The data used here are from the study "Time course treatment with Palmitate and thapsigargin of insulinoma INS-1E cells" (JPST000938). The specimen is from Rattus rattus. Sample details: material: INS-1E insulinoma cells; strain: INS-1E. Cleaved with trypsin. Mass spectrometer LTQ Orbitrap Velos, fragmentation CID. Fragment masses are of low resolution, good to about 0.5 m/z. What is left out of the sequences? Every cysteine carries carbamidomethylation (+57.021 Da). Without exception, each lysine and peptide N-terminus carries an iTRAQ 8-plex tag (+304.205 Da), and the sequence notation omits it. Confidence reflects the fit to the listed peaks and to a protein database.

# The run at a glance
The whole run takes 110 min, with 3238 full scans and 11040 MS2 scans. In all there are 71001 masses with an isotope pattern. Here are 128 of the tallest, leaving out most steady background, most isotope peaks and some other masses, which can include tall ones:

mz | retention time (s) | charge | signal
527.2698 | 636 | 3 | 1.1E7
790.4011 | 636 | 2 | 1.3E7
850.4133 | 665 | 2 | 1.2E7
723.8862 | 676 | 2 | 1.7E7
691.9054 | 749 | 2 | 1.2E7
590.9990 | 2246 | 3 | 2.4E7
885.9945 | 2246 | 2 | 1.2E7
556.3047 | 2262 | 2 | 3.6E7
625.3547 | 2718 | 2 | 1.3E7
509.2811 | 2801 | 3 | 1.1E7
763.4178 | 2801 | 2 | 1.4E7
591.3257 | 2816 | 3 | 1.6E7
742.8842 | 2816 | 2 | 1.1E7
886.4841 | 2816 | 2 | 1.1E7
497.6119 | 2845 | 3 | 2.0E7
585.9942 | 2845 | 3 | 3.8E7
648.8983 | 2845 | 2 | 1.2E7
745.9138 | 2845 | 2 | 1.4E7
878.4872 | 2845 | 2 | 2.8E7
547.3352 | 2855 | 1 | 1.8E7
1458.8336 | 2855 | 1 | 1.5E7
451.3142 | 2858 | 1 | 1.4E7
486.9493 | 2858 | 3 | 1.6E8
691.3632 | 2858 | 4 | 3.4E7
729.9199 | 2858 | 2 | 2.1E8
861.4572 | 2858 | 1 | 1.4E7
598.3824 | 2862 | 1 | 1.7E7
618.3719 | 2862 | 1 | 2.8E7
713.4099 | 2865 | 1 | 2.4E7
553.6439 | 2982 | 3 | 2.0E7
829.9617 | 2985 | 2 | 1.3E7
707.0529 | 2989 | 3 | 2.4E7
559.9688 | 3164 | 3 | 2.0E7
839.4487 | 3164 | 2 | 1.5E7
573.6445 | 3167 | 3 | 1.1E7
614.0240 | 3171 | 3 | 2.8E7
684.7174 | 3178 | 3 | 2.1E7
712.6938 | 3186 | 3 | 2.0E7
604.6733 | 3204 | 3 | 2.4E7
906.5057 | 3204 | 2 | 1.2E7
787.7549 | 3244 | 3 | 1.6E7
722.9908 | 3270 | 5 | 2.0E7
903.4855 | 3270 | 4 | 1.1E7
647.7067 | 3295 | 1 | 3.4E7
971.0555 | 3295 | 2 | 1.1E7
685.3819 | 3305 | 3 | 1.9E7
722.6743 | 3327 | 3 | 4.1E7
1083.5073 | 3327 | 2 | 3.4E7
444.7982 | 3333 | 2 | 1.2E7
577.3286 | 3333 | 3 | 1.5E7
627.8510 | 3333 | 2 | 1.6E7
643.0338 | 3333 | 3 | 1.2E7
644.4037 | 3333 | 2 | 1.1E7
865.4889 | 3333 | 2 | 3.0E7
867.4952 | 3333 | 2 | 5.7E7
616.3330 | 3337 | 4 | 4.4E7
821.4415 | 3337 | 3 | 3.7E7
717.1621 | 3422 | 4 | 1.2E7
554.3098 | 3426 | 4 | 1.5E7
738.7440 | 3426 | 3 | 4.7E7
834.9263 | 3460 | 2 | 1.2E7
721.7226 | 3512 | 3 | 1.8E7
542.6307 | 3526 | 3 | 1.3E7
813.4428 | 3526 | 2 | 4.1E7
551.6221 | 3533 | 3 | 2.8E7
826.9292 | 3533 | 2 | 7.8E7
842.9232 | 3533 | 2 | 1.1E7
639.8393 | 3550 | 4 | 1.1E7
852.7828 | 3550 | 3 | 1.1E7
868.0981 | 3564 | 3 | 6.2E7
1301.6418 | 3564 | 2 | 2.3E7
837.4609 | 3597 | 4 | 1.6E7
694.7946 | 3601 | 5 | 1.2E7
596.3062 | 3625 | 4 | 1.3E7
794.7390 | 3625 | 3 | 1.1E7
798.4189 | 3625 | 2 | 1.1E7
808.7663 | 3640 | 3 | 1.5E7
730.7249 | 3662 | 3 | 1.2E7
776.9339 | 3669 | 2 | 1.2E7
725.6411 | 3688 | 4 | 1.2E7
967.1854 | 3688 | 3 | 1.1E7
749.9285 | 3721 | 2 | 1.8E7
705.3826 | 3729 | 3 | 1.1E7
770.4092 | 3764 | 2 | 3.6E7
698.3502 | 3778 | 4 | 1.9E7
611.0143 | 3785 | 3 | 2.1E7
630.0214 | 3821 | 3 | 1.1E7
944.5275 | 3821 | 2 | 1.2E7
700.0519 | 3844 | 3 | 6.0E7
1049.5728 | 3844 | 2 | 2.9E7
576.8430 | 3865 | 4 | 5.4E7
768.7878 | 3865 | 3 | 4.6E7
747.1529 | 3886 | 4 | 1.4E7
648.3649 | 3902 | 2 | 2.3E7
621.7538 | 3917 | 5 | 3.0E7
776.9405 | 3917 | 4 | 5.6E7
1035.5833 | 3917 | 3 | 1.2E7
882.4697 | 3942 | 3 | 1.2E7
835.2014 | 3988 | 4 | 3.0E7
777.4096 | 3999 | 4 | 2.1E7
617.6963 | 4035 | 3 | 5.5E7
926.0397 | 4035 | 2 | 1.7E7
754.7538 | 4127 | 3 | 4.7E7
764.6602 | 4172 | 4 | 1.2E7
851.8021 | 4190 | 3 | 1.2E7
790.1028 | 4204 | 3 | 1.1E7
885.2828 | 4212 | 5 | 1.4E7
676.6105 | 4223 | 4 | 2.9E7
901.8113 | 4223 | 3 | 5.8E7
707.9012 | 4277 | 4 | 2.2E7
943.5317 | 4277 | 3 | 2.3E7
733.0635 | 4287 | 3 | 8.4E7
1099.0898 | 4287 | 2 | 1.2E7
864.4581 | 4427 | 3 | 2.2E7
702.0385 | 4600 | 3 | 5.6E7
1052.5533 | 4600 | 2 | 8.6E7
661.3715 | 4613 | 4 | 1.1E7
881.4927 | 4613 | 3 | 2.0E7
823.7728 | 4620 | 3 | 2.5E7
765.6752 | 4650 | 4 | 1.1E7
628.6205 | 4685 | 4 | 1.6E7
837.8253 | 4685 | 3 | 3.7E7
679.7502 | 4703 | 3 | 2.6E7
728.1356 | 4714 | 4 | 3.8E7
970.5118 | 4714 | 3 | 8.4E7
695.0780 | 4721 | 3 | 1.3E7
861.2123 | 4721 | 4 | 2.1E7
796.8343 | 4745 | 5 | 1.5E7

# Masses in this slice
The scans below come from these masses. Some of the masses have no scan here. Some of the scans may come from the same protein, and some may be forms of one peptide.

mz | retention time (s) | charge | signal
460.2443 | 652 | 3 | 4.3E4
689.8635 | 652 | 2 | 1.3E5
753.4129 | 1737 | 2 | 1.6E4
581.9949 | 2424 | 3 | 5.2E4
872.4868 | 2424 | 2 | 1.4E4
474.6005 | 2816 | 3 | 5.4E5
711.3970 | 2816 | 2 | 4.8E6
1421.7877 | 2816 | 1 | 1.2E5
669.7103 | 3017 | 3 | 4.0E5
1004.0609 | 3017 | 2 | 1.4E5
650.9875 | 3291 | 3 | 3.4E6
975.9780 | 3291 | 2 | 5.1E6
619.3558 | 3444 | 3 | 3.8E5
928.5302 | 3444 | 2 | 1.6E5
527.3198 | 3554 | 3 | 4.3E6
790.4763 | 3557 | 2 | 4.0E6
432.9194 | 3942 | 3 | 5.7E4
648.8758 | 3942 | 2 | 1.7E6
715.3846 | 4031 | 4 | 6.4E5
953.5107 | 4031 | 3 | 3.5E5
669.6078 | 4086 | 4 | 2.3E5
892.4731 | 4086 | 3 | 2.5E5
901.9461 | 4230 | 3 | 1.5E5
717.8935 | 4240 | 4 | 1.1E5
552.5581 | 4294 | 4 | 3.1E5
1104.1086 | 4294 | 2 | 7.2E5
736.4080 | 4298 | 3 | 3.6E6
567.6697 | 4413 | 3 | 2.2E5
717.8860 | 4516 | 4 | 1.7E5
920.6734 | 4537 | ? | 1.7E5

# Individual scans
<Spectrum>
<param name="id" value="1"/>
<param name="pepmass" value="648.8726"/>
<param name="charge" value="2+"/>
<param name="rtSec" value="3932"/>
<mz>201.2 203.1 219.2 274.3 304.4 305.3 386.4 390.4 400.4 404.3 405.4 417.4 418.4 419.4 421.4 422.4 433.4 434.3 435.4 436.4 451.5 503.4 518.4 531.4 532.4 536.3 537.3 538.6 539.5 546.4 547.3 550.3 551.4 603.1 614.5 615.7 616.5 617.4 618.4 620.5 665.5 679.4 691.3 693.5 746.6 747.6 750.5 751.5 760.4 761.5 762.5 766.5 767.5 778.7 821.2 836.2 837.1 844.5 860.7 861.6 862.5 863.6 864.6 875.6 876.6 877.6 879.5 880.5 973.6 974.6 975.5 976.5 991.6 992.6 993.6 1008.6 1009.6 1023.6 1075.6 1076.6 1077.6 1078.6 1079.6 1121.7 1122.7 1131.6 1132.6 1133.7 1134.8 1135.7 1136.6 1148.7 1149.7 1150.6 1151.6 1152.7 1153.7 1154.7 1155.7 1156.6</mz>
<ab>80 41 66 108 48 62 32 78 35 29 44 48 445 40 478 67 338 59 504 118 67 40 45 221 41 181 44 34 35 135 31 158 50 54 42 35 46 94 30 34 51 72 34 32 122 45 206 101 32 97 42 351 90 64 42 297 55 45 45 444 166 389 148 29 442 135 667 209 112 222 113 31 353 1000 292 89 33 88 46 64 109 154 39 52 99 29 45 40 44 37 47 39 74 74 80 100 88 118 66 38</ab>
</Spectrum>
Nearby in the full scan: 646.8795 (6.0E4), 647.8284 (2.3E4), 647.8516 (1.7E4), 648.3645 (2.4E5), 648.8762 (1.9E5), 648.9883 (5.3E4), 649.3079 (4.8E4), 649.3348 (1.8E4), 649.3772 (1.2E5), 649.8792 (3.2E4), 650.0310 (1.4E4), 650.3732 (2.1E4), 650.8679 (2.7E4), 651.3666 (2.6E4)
ID: LITEDFVR, 0.99
From: Ndnl2 protein (Nsmce3, Q4KM72, Rattus norvegicus)
Peak labels:
y2: 274.3
y3: 421.4
y4: 536.3
y5: 665.5
y6: 766.5
y7: 879.5
b1: 418.4
b2: 531.4
b4: 761.5
b5: 876.6
b6: 1023.6
b7: 1122.7
y3-NH3: 404.3
y4-H2O: 518.4
b3-H2O: 614.5
a1: 390.4
a2: 503.4
b1 iso1: 419.4
y3 iso1: 422.4
b2 iso1: 532.4
y4 iso1: 537.3
b4 iso1: 762.5
y6 iso1: 767.5
b5 iso1: 877.6
y7 iso1: 880.5

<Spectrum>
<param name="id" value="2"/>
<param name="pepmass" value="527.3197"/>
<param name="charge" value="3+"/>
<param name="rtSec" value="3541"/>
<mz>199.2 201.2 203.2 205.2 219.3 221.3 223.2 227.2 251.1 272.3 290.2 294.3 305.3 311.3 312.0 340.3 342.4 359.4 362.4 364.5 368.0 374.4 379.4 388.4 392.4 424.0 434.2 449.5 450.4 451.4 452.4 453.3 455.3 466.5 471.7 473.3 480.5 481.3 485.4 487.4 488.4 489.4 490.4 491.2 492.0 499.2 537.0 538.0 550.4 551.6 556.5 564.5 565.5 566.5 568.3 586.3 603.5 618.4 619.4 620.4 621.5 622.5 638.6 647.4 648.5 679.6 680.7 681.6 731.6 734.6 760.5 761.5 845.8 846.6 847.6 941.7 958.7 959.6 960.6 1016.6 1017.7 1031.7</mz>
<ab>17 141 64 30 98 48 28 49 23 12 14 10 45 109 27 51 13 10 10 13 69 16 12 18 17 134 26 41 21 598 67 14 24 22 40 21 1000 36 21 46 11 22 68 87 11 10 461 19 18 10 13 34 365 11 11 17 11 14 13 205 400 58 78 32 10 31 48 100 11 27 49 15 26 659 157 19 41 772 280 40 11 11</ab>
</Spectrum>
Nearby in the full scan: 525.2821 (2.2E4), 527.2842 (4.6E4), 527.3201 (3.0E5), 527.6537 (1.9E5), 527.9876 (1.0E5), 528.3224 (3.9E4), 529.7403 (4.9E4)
ID: SIDPELLGK, 0.99
From: N-acetylglucosamine-6-sulfatase (Gns, Q32KJ5, Rattus norvegicus)
Peak labels:
y1: 451.4
y3: 621.5
y3++: 311.3
y4: 734.6
y4++: 368.0
b3: 620.4
b5: 846.6
b5++: 424.0
b6: 959.6
b6++: 480.5
b7++: 537.0
b8++: 565.5
y2-H2O: 490.4
b2-H2O: 487.4
y1 iso1: 452.4
b2-H2O iso1: 488.4
y3 iso1: 622.5
b5 iso1: 847.6

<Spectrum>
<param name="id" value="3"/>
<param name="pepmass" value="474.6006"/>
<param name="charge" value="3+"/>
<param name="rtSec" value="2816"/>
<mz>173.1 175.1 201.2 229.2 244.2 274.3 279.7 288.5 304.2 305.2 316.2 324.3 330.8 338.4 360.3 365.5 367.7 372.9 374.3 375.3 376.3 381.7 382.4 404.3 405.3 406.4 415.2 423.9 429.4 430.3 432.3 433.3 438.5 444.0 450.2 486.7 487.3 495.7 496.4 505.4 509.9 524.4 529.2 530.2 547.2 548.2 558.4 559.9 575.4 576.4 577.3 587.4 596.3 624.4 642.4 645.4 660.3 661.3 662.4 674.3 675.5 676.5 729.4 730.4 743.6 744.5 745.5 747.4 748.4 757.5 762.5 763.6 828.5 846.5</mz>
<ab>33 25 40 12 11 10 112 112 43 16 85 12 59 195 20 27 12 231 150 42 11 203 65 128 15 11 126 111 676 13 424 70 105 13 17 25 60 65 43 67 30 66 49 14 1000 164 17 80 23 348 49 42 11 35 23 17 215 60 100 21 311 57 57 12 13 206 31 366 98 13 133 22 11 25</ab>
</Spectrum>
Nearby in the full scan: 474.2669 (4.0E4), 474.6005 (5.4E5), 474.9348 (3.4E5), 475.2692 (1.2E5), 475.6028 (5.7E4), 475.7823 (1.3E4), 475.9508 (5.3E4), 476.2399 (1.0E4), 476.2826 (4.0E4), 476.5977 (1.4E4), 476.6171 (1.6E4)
ID: VTAVSIDGAER, 0.99
From: Torsin-1A-interacting protein 2 (Tor1aip2, Q6P752, Rattus norvegicus)
Peak labels:
y1: 175.1
y2: 304.2
y4: 432.3
y5: 547.2
y6: 660.3
y6++: 330.8
y7: 747.4
y7++: 374.3
y8: 846.5
y8++: 423.9
y10++: 509.9
b1: 404.3
b2: 505.4
b3: 576.4
b4: 675.5
b4++: 338.4
b5: 762.5
b5++: 381.7
b6++: 438.5
b8++: 524.4
b9++: 559.9
b10++: 624.4
y6-H2O: 642.4
y7-H2O: 729.4
b5-H2O: 744.5
b5-H2O++: 372.9
b6-H2O++: 429.4
b1 iso1: 405.3
y4 iso1: 433.3
y5 iso1: 548.2
b3 iso1: 577.3
y6 iso1: 661.3
b4 iso1: 676.5
y7-H2O iso1: 730.4
b5-H2O iso1: 745.5
y7 iso1: 748.4
b5 iso1: 763.6

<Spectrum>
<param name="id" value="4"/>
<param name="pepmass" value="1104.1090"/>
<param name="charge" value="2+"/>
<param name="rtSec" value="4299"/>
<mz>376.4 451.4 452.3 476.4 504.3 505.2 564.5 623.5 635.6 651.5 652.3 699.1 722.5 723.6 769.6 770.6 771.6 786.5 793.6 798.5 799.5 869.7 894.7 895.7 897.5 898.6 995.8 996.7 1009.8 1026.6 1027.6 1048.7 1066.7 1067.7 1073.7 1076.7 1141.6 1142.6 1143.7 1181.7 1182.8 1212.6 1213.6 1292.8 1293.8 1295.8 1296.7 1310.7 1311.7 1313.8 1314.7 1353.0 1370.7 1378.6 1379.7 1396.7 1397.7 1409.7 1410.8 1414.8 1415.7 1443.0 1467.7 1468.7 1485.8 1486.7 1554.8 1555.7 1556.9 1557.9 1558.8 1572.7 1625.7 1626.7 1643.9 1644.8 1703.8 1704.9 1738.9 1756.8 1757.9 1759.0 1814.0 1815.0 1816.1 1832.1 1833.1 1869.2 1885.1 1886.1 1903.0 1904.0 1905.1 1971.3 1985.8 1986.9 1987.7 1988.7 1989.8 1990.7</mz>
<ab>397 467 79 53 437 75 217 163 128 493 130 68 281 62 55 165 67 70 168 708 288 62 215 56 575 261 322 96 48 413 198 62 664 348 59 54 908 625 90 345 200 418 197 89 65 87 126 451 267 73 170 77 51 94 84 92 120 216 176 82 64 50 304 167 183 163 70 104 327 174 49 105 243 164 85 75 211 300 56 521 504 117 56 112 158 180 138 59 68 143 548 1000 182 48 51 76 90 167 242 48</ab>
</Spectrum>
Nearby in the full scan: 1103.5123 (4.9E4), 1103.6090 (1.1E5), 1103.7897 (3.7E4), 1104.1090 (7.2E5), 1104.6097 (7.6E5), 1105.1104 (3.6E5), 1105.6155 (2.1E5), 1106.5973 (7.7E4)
ID: AQFFVEDATTASALK, 0.99
From: a variant or close relative of Nuclear RNA export factor 1 (Nxf1, O88984, Rattus norvegicus)
Peak labels:
y1: 451.4
y2: 564.5
y3: 635.6
y4: 722.5
y5: 793.6
y6: 894.7
y7: 995.8
y8: 1066.7
y9: 1181.7
y10: 1310.7
y11: 1409.7
y12: 1556.9
y13: 1703.8
y14: 1832.1
b1: 376.4
b2: 504.3
b3: 651.5
b4: 798.5
b5: 897.5
b6: 1026.6
b7: 1141.6
b8: 1212.6
b9: 1313.8
b10: 1414.8
b11: 1485.8
b12: 1572.7
b13: 1643.9
b14: 1756.8
y8-H2O: 1048.7
y10-H2O: 1292.8
y14-H2O: 1814.0
y14-NH3: 1815.0
b9-H2O: 1295.8
b9-NH3: 1296.7
b10-H2O: 1396.7
b10-NH3: 1397.7
b11-H2O: 1467.7
b12-H2O: 1554.8
b12-NH3: 1555.7
b14-H2O: 1738.9
a2: 476.4
a3: 623.5
y1 iso1: 452.3
b2 iso1: 505.2
b3 iso1: 652.3
y4 iso1: 723.6
b4 iso1: 799.5
y6 iso1: 895.7
b5 iso1: 898.6
y7 iso1: 996.7
b6 iso1: 1027.6
y8 iso1: 1067.7
b7 iso1: 1142.6
y9 iso1: 1182.8
b8 iso1: 1213.6
y10 iso1: 1311.7
y11 iso1: 1410.8
b10 iso1: 1415.7
b11 iso1: 1486.7
y12 iso1: 1557.9
b13 iso1: 1644.8
b14 iso1: 1757.9
y14 iso1: 1833.1

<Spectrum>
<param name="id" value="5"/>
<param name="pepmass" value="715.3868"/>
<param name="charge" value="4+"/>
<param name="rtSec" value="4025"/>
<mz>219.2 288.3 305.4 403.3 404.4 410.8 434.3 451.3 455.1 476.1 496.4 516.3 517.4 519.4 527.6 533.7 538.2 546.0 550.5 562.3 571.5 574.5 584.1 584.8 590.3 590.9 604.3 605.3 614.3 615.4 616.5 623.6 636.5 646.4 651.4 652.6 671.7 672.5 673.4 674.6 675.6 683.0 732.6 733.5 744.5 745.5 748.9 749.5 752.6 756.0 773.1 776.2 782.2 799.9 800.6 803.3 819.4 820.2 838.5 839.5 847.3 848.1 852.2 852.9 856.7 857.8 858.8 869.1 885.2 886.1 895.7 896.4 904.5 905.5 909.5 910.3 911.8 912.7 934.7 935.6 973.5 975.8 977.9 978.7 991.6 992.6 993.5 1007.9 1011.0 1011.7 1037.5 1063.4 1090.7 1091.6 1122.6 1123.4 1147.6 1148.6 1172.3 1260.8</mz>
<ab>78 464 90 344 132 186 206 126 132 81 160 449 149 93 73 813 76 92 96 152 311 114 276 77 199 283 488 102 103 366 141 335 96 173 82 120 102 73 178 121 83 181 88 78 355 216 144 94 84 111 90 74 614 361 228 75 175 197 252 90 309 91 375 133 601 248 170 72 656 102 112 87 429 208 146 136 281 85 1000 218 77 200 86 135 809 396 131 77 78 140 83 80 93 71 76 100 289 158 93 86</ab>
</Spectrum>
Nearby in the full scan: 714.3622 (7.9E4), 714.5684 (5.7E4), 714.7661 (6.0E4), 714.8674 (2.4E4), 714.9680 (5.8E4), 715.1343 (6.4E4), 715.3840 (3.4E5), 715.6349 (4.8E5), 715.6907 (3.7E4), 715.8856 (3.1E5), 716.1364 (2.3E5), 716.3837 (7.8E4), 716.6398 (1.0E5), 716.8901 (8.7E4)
ID: EVASM(+15.99)AQEKLGVSCEVIDLR, 0.99
From: 2-oxoisovalerate dehydrogenase subunit beta, mitochondrial (Bckdhb, P35738, Rattus norvegicus)
Peak labels:
y2: 288.3
y3: 403.3
y4: 516.3
y5: 615.4
y6: 744.5
y7: 904.5
y8: 991.6
y8++: 496.4
y9: 1090.7
y9++: 546.0
y10: 1147.6
y10++: 574.5
y11: 1260.8
y12++: 847.3
y13++: 911.8
y14++: 975.8
y15++: 1011.0
y18+++: 776.2
b1: 434.3
b3: 604.3
b5: 838.5
b6: 909.5
b7: 1037.5
b9++: 799.9
b10++: 856.7
b11++: 885.2
b12++: 934.7
b15++: 1122.6
b16++: 1172.3
y8-H2O: 973.5
b4-H2O: 673.4
y3 iso1: 404.4
y4 iso1: 517.4
b3 iso1: 605.3
y5 iso1: 616.5
y6 iso1: 745.5
b5 iso1: 839.5
y7 iso1: 905.5
y8 iso1: 992.6
y9 iso1: 1091.6

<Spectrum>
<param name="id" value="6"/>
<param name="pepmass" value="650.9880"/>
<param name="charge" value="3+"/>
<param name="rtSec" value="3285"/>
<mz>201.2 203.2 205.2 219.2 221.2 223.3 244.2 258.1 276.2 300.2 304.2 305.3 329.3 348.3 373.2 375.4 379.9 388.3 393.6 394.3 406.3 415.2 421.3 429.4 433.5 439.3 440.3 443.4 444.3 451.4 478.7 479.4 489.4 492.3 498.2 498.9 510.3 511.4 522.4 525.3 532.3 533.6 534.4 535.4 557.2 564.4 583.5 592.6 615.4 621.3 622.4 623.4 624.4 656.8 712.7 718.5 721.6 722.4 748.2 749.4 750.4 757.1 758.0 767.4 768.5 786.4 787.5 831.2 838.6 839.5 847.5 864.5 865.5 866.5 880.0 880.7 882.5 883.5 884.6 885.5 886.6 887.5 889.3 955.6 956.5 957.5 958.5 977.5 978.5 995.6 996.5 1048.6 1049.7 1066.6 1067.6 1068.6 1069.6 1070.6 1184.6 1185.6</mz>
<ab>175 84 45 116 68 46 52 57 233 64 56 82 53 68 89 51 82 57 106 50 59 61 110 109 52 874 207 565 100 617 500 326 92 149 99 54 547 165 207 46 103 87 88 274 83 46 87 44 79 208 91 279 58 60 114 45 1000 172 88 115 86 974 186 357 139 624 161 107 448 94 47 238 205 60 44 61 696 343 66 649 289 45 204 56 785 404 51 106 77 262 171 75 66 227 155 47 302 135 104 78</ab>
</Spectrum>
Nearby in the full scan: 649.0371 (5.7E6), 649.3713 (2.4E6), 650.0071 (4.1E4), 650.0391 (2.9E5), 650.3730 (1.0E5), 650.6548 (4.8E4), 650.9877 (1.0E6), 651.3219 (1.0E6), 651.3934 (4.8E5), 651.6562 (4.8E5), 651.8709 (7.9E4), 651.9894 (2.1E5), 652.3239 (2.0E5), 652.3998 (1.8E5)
ID: TGCYVALDQEAYTR, 0.99
From: Arachidonate--CoA ligase (Slc27a4, A6JTS4, Rattus norvegicus)
Peak labels:
y2: 276.2
y3: 439.3
y4: 510.3
y6: 767.4
y7: 882.5
y8: 995.6
y8++: 498.2
y9: 1066.6
y10++: 583.5
b1: 406.3
b3: 623.4
b4: 786.4
b5: 885.5
b5++: 443.4
b6: 956.5
b7: 1069.6
b7++: 535.4
b8: 1184.6
b10++: 721.6
b11++: 757.1
b12++: 838.6
b13++: 889.3
y2-H2O: 258.1
y3-H2O: 421.3
y4-H2O: 492.3
y5-H2O: 621.3
y6-H2O: 749.4
y7-H2O: 864.5
y8-H2O: 977.5
y8-H2O++: 489.4
y9-H2O: 1048.6
b13-H2O++: 880.0
y3 iso1: 440.3
y4 iso1: 511.4
y5-H2O iso1: 622.4
b3 iso1: 624.4
y6 iso1: 768.5
b4 iso1: 787.5
y7 iso1: 883.5
b5 iso1: 886.6
b6 iso1: 957.5
y8 iso1: 996.5
y9 iso1: 1067.6
b7 iso1: 1070.6
b8 iso1: 1185.6

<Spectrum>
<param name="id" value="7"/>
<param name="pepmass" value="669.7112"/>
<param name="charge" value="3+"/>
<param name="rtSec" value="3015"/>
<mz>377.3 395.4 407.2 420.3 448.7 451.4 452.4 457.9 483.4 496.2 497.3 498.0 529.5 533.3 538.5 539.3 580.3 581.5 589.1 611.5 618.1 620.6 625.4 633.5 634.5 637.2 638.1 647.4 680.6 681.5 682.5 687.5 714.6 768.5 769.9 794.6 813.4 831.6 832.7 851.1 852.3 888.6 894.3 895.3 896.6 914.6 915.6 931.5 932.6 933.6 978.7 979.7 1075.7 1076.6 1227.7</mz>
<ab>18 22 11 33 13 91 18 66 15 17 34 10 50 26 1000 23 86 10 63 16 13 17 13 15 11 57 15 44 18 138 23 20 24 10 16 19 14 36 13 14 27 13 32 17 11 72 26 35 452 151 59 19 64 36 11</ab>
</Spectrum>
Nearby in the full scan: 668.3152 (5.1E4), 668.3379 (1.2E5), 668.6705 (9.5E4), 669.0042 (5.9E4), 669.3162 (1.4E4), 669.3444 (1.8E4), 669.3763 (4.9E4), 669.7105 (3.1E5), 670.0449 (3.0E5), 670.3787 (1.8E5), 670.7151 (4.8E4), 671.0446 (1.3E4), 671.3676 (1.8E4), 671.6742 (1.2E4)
ID: DINPSTPPSITEK, 0.99
From: Zinc transporter ZIP6 (Slc39a6, Q4V887, Rattus norvegicus)
Peak labels:
y1: 451.4
y3: 681.5
y6: 978.7
y7: 1075.7
y7++: 538.5
y8++: 589.1
b1: 420.3
b2: 533.3
b3: 647.4
b5: 831.6
b6: 932.6
b11++: 714.6
y7-H2O++: 529.5
b6-H2O: 914.6
b6-H2O++: 457.9
y1 iso1: 452.4
y3 iso1: 682.5
b5 iso1: 832.7
b6-H2O iso1: 915.6
b6 iso1: 933.6
y6 iso1: 979.7
y7 iso1: 1076.6

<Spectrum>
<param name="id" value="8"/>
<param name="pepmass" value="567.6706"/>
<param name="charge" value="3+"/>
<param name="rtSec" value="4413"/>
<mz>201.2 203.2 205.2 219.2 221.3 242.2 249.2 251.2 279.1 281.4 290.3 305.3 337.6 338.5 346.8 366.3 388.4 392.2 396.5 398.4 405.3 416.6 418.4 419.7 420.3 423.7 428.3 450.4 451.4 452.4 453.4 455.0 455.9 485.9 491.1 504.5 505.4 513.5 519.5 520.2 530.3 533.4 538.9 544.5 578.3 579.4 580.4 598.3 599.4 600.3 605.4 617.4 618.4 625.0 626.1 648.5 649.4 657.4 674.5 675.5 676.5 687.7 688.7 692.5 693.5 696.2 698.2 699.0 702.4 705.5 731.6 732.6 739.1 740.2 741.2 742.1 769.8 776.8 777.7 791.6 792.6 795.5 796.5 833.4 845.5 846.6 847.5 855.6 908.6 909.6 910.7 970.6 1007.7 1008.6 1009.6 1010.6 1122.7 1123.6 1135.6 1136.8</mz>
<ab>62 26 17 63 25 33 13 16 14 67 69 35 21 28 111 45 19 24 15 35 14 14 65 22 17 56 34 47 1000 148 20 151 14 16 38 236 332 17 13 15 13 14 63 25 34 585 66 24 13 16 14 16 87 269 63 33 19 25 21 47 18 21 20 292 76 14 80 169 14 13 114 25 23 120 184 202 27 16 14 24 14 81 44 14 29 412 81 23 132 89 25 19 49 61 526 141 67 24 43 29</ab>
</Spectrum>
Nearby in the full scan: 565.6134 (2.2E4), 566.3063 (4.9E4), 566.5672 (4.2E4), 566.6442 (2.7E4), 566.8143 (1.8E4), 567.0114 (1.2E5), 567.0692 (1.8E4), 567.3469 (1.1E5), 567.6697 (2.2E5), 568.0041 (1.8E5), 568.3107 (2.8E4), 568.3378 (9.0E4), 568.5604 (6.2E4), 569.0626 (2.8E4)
ID: LEALDYLQK, 0.99
From: PHD finger protein 20-like protein 1 (Phf20l1, Q4V9H5, Rattus norvegicus)
Peak labels:
y1: 451.4
y2: 579.4
y3: 692.5
y3++: 346.8
y4: 855.6
y4++: 428.3
y5: 970.6
b1: 418.4
b3: 618.4
b4: 731.6
b4++: 366.3
b5: 846.6
b5++: 423.7
b6: 1009.6
b6++: 505.4
b7: 1122.7
y3-H2O: 674.5
y3-NH3: 675.5
y1 iso1: 452.4
y2 iso1: 580.4
y3-NH3 iso1: 676.5
y3 iso1: 693.5
b4 iso1: 732.6
b5 iso1: 847.5
b6 iso1: 1010.6
b7 iso1: 1123.6

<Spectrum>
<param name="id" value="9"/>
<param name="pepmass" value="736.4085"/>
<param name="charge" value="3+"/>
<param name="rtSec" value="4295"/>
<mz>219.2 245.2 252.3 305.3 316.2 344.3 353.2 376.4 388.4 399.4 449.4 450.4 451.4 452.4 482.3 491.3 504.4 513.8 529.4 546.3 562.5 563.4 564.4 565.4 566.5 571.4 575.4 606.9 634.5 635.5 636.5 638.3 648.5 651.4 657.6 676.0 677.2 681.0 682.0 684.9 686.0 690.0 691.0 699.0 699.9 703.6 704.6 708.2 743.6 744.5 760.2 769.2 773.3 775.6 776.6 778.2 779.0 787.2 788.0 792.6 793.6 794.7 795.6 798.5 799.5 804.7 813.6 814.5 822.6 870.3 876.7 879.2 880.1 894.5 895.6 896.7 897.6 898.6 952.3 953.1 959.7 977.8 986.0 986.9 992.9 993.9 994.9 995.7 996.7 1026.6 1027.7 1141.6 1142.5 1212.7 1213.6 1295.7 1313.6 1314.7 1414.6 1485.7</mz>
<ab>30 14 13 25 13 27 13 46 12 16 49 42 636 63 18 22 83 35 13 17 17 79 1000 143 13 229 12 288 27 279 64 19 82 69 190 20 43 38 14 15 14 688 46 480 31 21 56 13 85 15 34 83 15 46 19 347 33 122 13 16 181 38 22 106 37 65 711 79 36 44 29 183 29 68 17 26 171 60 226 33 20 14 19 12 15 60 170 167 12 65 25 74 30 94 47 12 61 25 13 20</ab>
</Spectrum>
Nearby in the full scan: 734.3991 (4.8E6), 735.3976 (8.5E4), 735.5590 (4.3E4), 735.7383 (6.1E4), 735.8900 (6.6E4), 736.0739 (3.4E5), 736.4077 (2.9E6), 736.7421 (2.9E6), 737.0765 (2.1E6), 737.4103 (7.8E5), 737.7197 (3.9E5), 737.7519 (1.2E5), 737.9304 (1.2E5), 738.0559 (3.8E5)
Same neutral mass as scan 4, at another charge and at about the same time. The peaks in common include that scan's b7, b8, b9, y1, y2, y3, y5 and y6.
ID: AQFFVEDATTASALK, 0.99
From: a variant or close relative of Nuclear RNA export factor 1 (Nxf1, O88984, Rattus norvegicus)
Peak labels:
y1: 451.4
y2: 564.4
y3: 635.5
y5: 793.6
y6: 894.5
b1: 376.4
b2: 504.4
b3: 651.4
b4: 798.5
b5: 897.6
b6: 1026.6
b7: 1141.6
b7++: 571.4
b8: 1212.7
b8++: 606.9
b9: 1313.6
b9++: 657.6
b11++: 743.6
b12++: 787.2
b13++: 822.6
b14++: 879.2
y4-H2O: 704.6
y5-H2O: 775.6
y6-H2O: 876.7
b9-H2O++: 648.5
b10-H2O++: 699.0
b12-H2O++: 778.2
b13-H2O++: 813.6
y1 iso1: 452.4
y2 iso1: 565.4
y3 iso1: 636.5
y5-H2O iso1: 776.6
y5 iso1: 794.7
b4 iso1: 799.5
y6 iso1: 895.6
b5 iso1: 898.6
b6 iso1: 1027.7
b7 iso1: 1142.5
b8 iso1: 1213.6
b9 iso1: 1314.7

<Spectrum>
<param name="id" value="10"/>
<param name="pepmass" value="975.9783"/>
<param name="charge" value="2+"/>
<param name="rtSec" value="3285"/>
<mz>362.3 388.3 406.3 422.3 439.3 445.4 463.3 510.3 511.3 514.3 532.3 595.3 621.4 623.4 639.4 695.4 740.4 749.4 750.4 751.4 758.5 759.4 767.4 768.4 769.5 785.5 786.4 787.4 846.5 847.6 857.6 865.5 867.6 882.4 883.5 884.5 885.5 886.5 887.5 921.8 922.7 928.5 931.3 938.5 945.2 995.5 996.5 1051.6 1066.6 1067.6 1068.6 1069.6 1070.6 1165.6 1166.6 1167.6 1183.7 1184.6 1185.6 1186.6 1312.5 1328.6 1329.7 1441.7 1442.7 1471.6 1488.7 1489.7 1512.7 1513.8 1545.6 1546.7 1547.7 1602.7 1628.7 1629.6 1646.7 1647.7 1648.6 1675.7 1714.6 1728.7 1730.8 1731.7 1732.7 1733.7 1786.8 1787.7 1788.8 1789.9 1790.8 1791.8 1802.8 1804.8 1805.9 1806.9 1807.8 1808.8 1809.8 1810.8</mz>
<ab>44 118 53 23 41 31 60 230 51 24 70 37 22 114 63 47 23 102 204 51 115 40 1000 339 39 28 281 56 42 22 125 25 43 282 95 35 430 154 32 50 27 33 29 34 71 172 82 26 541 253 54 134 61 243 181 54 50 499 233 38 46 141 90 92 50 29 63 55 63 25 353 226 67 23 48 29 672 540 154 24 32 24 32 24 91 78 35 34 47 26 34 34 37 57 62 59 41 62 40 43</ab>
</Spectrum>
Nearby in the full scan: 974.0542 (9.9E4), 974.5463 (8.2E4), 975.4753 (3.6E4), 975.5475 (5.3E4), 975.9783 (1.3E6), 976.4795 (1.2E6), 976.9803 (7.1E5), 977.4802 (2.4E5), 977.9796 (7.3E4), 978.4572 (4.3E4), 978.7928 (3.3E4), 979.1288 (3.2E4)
Same neutral mass as scan 6, in a different charge state and at about the same time. The peaks in common include scan 6's b7, b8, y3, y4, y6, y7, y8 and y9.
ID: TGCYVALDQEAYTR, 0.99
From: Arachidonate--CoA ligase (Slc27a4, A6JTS4, Rattus norvegicus)
Peak labels:
y3: 439.3
y4: 510.3
y5: 639.4
y6: 767.4
y7: 882.4
y8: 995.5
y9: 1066.6
y10: 1165.6
y11: 1328.6
y12: 1488.7
y13: 1545.6
b1: 406.3
b2: 463.3
b3: 623.4
b4: 786.4
b5: 885.5
b7: 1069.6
b8: 1184.6
b10: 1441.7
b11: 1512.7
b12: 1675.7
y3-NH3: 422.3
y5-H2O: 621.4
y6-H2O: 749.4
y6-NH3: 750.4
y12-NH3: 1471.6
b2-H2O: 445.4
b5-H2O: 867.6
b6-H2O: 938.5
b7-H2O: 1051.6
a3: 595.3
a4: 758.5
a5: 857.6
a6: 928.5
y4 iso1: 511.3
y6-NH3 iso1: 751.4
y6 iso1: 768.4
b4 iso1: 787.4
y7 iso1: 883.5
b5 iso1: 886.5
y8 iso1: 996.5
y9 iso1: 1067.6
b7 iso1: 1070.6
b8 iso1: 1185.6
y11 iso1: 1329.7
b10 iso1: 1442.7
y12 iso1: 1489.7
b11 iso1: 1513.8
y13 iso1: 1546.7

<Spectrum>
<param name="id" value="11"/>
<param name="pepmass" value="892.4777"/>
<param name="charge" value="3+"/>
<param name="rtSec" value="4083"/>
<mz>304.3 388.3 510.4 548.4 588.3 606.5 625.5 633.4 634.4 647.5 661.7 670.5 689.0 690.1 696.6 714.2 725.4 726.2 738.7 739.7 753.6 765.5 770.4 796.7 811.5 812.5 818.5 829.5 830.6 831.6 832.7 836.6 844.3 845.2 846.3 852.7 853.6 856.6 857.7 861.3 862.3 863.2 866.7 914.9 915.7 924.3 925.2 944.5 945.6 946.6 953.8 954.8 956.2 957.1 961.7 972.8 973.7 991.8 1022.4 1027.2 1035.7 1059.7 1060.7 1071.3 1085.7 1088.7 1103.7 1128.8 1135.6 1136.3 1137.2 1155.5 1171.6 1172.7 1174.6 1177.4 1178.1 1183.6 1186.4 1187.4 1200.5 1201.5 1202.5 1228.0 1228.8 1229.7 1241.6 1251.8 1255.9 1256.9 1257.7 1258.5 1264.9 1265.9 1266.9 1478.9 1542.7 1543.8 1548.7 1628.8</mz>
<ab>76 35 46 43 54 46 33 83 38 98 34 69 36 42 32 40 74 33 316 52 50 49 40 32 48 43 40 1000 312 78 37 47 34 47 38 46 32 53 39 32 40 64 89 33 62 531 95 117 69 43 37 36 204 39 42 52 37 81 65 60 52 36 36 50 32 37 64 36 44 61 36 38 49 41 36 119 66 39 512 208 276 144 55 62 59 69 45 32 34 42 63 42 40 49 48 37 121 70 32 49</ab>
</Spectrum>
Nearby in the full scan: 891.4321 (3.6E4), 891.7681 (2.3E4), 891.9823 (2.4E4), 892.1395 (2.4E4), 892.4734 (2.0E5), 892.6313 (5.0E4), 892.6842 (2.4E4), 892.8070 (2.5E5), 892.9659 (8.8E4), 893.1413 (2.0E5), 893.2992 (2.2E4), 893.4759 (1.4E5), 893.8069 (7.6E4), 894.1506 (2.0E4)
ID: TSIFW(+31.99)NDVKDPVSIEER, 0.90
From: Eukaryotic translation initiation factor 3 subunit B (Eif3b, Q4G061, Rattus norvegicus)
Peak labels:
y2: 304.3
y5: 633.4
y7: 829.5
y8: 944.5
y9++: 689.0
y10++: 738.7
y14++: 1035.7
b3: 606.5
b4: 753.6
b6: 1085.7
b7: 1200.5
b9++: 866.7
b10++: 924.3
b15++: 1186.4
y7-H2O: 811.5
y5 iso1: 634.4
y7 iso1: 830.6
y8 iso1: 945.6
b7 iso1: 1201.5

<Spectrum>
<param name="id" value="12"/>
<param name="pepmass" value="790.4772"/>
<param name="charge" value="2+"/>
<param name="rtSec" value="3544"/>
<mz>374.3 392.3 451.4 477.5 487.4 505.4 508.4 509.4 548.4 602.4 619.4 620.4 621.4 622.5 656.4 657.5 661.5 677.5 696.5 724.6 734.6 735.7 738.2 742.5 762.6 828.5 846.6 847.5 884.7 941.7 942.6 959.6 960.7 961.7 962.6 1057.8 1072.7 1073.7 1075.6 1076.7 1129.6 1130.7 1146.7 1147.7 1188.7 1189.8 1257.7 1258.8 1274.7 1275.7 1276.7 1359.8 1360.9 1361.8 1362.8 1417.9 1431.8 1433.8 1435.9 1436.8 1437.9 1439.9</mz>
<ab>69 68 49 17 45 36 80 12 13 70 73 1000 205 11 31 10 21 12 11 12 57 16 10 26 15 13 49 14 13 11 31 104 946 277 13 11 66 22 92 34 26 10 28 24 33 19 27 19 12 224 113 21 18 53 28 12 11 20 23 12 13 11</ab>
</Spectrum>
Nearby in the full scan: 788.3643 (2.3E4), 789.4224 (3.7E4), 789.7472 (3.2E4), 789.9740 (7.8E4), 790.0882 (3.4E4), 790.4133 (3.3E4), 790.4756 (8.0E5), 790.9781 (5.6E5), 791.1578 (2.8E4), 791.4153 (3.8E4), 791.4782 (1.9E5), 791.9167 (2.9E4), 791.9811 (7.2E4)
Same neutral mass as scan 2, in a different charge state and at about the same time. Shared peaks include scan 2's b3, b6, y1 and y4.
ID: SIDPELLGK, 0.99
From: N-acetylglucosamine-6-sulfatase (Gns, Q32KJ5, Rattus norvegicus)
Peak labels:
y1: 451.4
y2: 508.4
y4: 734.6
y6: 960.7
y7: 1075.6
y8: 1188.7
b1: 392.3
b2: 505.4
b3: 620.4
b6: 959.6
b7: 1072.7
b8: 1129.6
b2-H2O: 487.4
b3-H2O: 602.4
y2 iso1: 509.4
y4 iso1: 735.7
y6 iso1: 961.7
b7 iso1: 1073.7
y7 iso1: 1076.7
b8 iso1: 1130.7
y8 iso1: 1189.8

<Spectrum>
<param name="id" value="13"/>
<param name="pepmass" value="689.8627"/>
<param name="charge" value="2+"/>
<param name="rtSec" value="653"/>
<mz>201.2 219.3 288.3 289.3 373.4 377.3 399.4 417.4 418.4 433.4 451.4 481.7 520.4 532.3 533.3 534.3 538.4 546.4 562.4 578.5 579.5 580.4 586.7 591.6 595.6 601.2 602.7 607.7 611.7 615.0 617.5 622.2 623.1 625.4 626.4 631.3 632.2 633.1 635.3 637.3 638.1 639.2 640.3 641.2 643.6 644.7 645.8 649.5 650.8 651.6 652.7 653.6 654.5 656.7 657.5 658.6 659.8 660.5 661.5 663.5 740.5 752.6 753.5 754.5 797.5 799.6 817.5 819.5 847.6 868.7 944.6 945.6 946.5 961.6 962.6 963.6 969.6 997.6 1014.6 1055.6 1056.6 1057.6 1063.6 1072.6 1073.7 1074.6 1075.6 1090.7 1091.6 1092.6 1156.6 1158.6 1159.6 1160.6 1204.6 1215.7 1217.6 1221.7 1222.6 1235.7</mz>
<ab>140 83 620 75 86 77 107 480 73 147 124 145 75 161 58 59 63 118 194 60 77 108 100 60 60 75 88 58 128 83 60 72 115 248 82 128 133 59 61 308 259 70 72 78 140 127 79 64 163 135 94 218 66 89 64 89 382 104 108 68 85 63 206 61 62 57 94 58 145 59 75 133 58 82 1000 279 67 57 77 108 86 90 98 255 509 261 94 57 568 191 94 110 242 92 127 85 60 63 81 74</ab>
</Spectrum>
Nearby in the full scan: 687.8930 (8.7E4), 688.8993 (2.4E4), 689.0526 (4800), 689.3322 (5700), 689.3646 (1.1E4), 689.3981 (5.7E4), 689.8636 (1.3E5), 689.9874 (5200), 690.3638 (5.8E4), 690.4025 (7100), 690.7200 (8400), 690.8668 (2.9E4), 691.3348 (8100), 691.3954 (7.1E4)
ID: QEREDELR, 0.99
From: CLK4-associating serine/arginine rich protein (Clasrp, Q5HZB6, Rattus norvegicus)
Peak labels:
y2: 288.3
y3: 417.4
y4: 532.3
y5: 661.5
y6: 817.5
b1: 433.4
b2: 562.4
b4: 847.6
b5: 962.6
b6: 1091.6
b7: 1204.6
b5-H2O: 944.6
b5-NH3: 945.6
b6-H2O: 1073.7
a2: 534.3
a4: 819.5
a6: 1063.6
y3 iso1: 418.4
y4 iso1: 533.3
b5 iso1: 963.6
b6-H2O iso1: 1074.6
b6 iso1: 1092.6

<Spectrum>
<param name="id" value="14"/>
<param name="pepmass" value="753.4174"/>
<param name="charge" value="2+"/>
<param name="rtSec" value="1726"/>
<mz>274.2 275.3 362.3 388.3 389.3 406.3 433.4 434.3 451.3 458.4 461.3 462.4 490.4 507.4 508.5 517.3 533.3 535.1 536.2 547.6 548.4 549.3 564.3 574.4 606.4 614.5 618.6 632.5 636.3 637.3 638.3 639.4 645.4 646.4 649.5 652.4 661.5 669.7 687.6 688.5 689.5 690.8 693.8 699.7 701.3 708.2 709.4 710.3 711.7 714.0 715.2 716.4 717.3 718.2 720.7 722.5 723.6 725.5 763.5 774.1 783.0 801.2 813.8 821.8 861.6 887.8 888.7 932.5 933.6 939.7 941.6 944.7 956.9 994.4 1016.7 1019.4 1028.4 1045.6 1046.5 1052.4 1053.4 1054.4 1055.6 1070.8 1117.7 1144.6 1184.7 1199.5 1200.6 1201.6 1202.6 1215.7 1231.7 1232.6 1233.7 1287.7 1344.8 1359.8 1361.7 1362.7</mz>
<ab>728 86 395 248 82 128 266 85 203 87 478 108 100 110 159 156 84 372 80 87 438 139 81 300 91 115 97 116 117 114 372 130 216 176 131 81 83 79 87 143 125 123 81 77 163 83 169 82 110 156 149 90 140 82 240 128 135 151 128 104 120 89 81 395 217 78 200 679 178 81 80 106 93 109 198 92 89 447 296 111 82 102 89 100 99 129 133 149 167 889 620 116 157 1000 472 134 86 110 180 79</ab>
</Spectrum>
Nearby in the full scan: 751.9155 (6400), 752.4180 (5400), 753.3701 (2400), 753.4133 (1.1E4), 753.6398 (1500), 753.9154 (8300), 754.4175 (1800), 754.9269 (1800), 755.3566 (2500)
ID: GVIANQETDVR, 0.99
From: Protein C-mannosyl-transferase DPY19L1 (Dpy19l1, D4AD75, Rattus norvegicus)
Peak labels:
y2: 274.2
y4: 490.4
y7: 861.6
y8: 932.5
y9: 1045.6
y10: 1144.6
b1: 362.3
b2: 461.3
b3: 574.4
b4: 645.4
b6: 887.8
b7: 1016.7
b8: 1117.7
b9: 1232.6
a2: 433.4
b2 iso1: 462.4
y8 iso1: 933.6
y9 iso1: 1046.5
b9 iso1: 1233.7

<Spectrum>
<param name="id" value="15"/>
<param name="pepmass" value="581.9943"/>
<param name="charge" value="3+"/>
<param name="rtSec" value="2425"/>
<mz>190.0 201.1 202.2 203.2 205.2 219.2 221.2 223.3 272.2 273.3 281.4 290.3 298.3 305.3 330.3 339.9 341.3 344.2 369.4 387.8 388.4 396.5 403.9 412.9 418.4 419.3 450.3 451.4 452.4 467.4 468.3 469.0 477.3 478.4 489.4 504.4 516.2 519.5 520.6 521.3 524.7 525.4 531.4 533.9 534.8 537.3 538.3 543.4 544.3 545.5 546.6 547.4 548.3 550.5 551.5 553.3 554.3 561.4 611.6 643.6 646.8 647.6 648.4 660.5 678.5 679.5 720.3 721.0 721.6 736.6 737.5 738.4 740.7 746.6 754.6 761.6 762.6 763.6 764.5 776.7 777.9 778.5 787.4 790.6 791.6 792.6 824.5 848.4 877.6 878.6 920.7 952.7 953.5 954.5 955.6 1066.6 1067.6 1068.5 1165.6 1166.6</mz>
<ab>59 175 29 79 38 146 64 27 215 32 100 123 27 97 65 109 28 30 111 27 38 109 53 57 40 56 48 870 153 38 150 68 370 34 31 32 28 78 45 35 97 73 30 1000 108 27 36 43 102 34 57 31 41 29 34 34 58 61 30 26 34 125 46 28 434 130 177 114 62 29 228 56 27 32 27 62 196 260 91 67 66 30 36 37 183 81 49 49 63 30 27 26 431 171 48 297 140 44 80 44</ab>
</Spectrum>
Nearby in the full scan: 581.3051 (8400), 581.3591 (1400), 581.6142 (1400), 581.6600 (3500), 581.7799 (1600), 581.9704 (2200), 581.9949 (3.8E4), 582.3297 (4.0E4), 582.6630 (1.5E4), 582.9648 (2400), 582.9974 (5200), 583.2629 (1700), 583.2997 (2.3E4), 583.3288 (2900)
ID: LDDMSSIVQK, 0.99
From: Nuclear RNA export factor 1 (Nxf1, O88984, Rattus norvegicus)
Peak labels:
y1: 451.4
y2++: 290.3
y3: 678.5
y3++: 339.9
y4: 791.6
y4++: 396.5
b1: 418.4
b6: 953.5
b6++: 477.3
b7: 1066.6
b7++: 533.9
b8: 1165.6
b9++: 647.6
b5-H2O: 848.4
b6-H2O++: 468.3
y1 iso1: 452.4
y3 iso1: 679.5
y4 iso1: 792.6
b6 iso1: 954.5
b7 iso1: 1067.6
b8 iso1: 1166.6

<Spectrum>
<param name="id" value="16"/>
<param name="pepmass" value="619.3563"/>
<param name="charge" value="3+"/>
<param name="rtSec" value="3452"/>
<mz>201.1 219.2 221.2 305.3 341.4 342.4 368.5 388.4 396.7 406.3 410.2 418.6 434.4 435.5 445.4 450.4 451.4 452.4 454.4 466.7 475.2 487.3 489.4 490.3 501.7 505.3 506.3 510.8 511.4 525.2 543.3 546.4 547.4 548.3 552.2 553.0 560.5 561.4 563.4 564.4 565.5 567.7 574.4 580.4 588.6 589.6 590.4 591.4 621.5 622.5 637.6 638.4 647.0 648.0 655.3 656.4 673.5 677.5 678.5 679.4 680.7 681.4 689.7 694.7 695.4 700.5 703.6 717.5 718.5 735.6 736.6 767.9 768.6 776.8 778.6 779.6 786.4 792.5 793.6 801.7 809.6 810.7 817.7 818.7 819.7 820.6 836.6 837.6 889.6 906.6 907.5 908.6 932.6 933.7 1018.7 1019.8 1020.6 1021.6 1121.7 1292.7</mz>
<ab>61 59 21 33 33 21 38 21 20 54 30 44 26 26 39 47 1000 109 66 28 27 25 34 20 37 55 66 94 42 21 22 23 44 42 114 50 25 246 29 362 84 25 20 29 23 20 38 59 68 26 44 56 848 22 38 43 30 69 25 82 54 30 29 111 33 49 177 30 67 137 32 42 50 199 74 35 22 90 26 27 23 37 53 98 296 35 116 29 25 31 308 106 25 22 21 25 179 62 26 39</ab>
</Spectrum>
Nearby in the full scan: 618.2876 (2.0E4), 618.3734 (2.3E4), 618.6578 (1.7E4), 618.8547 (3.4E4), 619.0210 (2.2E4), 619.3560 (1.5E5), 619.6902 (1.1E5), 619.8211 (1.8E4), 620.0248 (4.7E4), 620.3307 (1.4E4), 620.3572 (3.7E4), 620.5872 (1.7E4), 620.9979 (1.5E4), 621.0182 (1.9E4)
ID: TSGELDITNGLK, 0.99
From: Ubiquitin carboxyl-terminal hydrolase 16 (Usp16, Q2KJ09, Rattus norvegicus)
Peak labels:
y1: 451.4
y2: 564.4
y3: 621.5
y4: 735.6
y5: 836.6
b1: 406.3
b4: 679.4
b5: 792.5
b6: 907.5
b7: 1020.6
b7++: 510.8
b8: 1121.7
b8++: 561.4
b10: 1292.7
b10++: 647.0
b11++: 703.6
y2-H2O: 546.4
y4-NH3: 718.5
b6-H2O: 889.6
b8-H2O++: 552.2
b11-H2O++: 694.7
y1 iso1: 452.4
y2 iso1: 565.5
y3 iso1: 622.5
y4 iso1: 736.6
b5 iso1: 793.6
y5 iso1: 837.6
b6 iso1: 908.6
b7 iso1: 1021.6

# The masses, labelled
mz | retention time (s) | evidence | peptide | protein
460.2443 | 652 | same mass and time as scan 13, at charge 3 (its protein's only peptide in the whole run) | QEREDELR | Clasrp (rests on one peptide)
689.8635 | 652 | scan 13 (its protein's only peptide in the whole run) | QEREDELR | Clasrp (rests on one peptide)
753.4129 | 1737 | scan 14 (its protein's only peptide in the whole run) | GVIANQETDVR | Dpy19l1 (rests on one peptide)
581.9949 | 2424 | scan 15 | LDDMSSIVQK | Nxf1
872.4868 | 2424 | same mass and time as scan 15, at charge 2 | LDDMSSIVQK | Nxf1
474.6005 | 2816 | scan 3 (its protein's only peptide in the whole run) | VTAVSIDGAER | Tor1aip2 (rests on one peptide)
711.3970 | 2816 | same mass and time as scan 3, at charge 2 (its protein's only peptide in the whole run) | VTAVSIDGAER | Tor1aip2 (rests on one peptide)
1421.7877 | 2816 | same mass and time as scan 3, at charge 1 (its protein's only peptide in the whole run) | VTAVSIDGAER | Tor1aip2 (rests on one peptide)
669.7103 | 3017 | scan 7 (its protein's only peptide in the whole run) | DINPSTPPSITEK | Slc39a6 (rests on one peptide)
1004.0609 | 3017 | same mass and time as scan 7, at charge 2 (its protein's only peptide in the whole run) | DINPSTPPSITEK | Slc39a6 (rests on one peptide)
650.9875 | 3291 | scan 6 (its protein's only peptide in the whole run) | TGCYVALDQEAYTR | Slc27a4 (rests on one peptide)
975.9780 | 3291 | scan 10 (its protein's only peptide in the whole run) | TGCYVALDQEAYTR | Slc27a4 (rests on one peptide)
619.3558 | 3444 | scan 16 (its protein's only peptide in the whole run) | TSGELDITNGLK | Usp16 (rests on one peptide)
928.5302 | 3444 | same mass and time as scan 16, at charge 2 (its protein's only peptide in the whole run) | TSGELDITNGLK | Usp16 (rests on one peptide)
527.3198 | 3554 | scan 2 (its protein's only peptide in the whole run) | SIDPELLGK | Gns (rests on one peptide)
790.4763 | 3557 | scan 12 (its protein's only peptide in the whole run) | SIDPELLGK | Gns (rests on one peptide)
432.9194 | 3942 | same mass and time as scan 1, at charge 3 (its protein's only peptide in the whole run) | LITEDFVR | Nsmce3 (rests on one peptide)
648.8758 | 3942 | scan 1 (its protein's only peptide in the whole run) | LITEDFVR | Nsmce3 (rests on one peptide)
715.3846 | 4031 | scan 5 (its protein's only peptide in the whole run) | EVASM(+15.99)AQEKLGVSCEVIDLR | Bckdhb (rests on one peptide)
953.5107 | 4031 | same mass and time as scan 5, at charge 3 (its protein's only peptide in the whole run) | EVASM(+15.99)AQEKLGVSCEVIDLR | Bckdhb (rests on one peptide)
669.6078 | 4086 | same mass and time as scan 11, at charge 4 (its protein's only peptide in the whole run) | TSIFW(+31.99)NDVKDPVSIEER | Eif3b (rests on one peptide)
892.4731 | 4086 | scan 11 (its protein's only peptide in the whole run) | TSIFW(+31.99)NDVKDPVSIEER | Eif3b (rests on one peptide)
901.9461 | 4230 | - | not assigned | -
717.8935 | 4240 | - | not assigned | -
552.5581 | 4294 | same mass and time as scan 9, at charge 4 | AQFFVEDATTASALK | a variant or close relative of Nxf1
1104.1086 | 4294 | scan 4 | AQFFVEDATTASALK | a variant or close relative of Nxf1
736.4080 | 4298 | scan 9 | AQFFVEDATTASALK | a variant or close relative of Nxf1
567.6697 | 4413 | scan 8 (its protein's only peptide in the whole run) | LEALDYLQK | Phf20l1 (rests on one peptide)
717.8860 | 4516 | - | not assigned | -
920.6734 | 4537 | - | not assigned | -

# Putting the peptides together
- Scans 4, 9 and 15: 2 peptides of Nuclear RNA export factor 1 (Nxf1, O88984, Rattus norvegicus) or of its close relatives.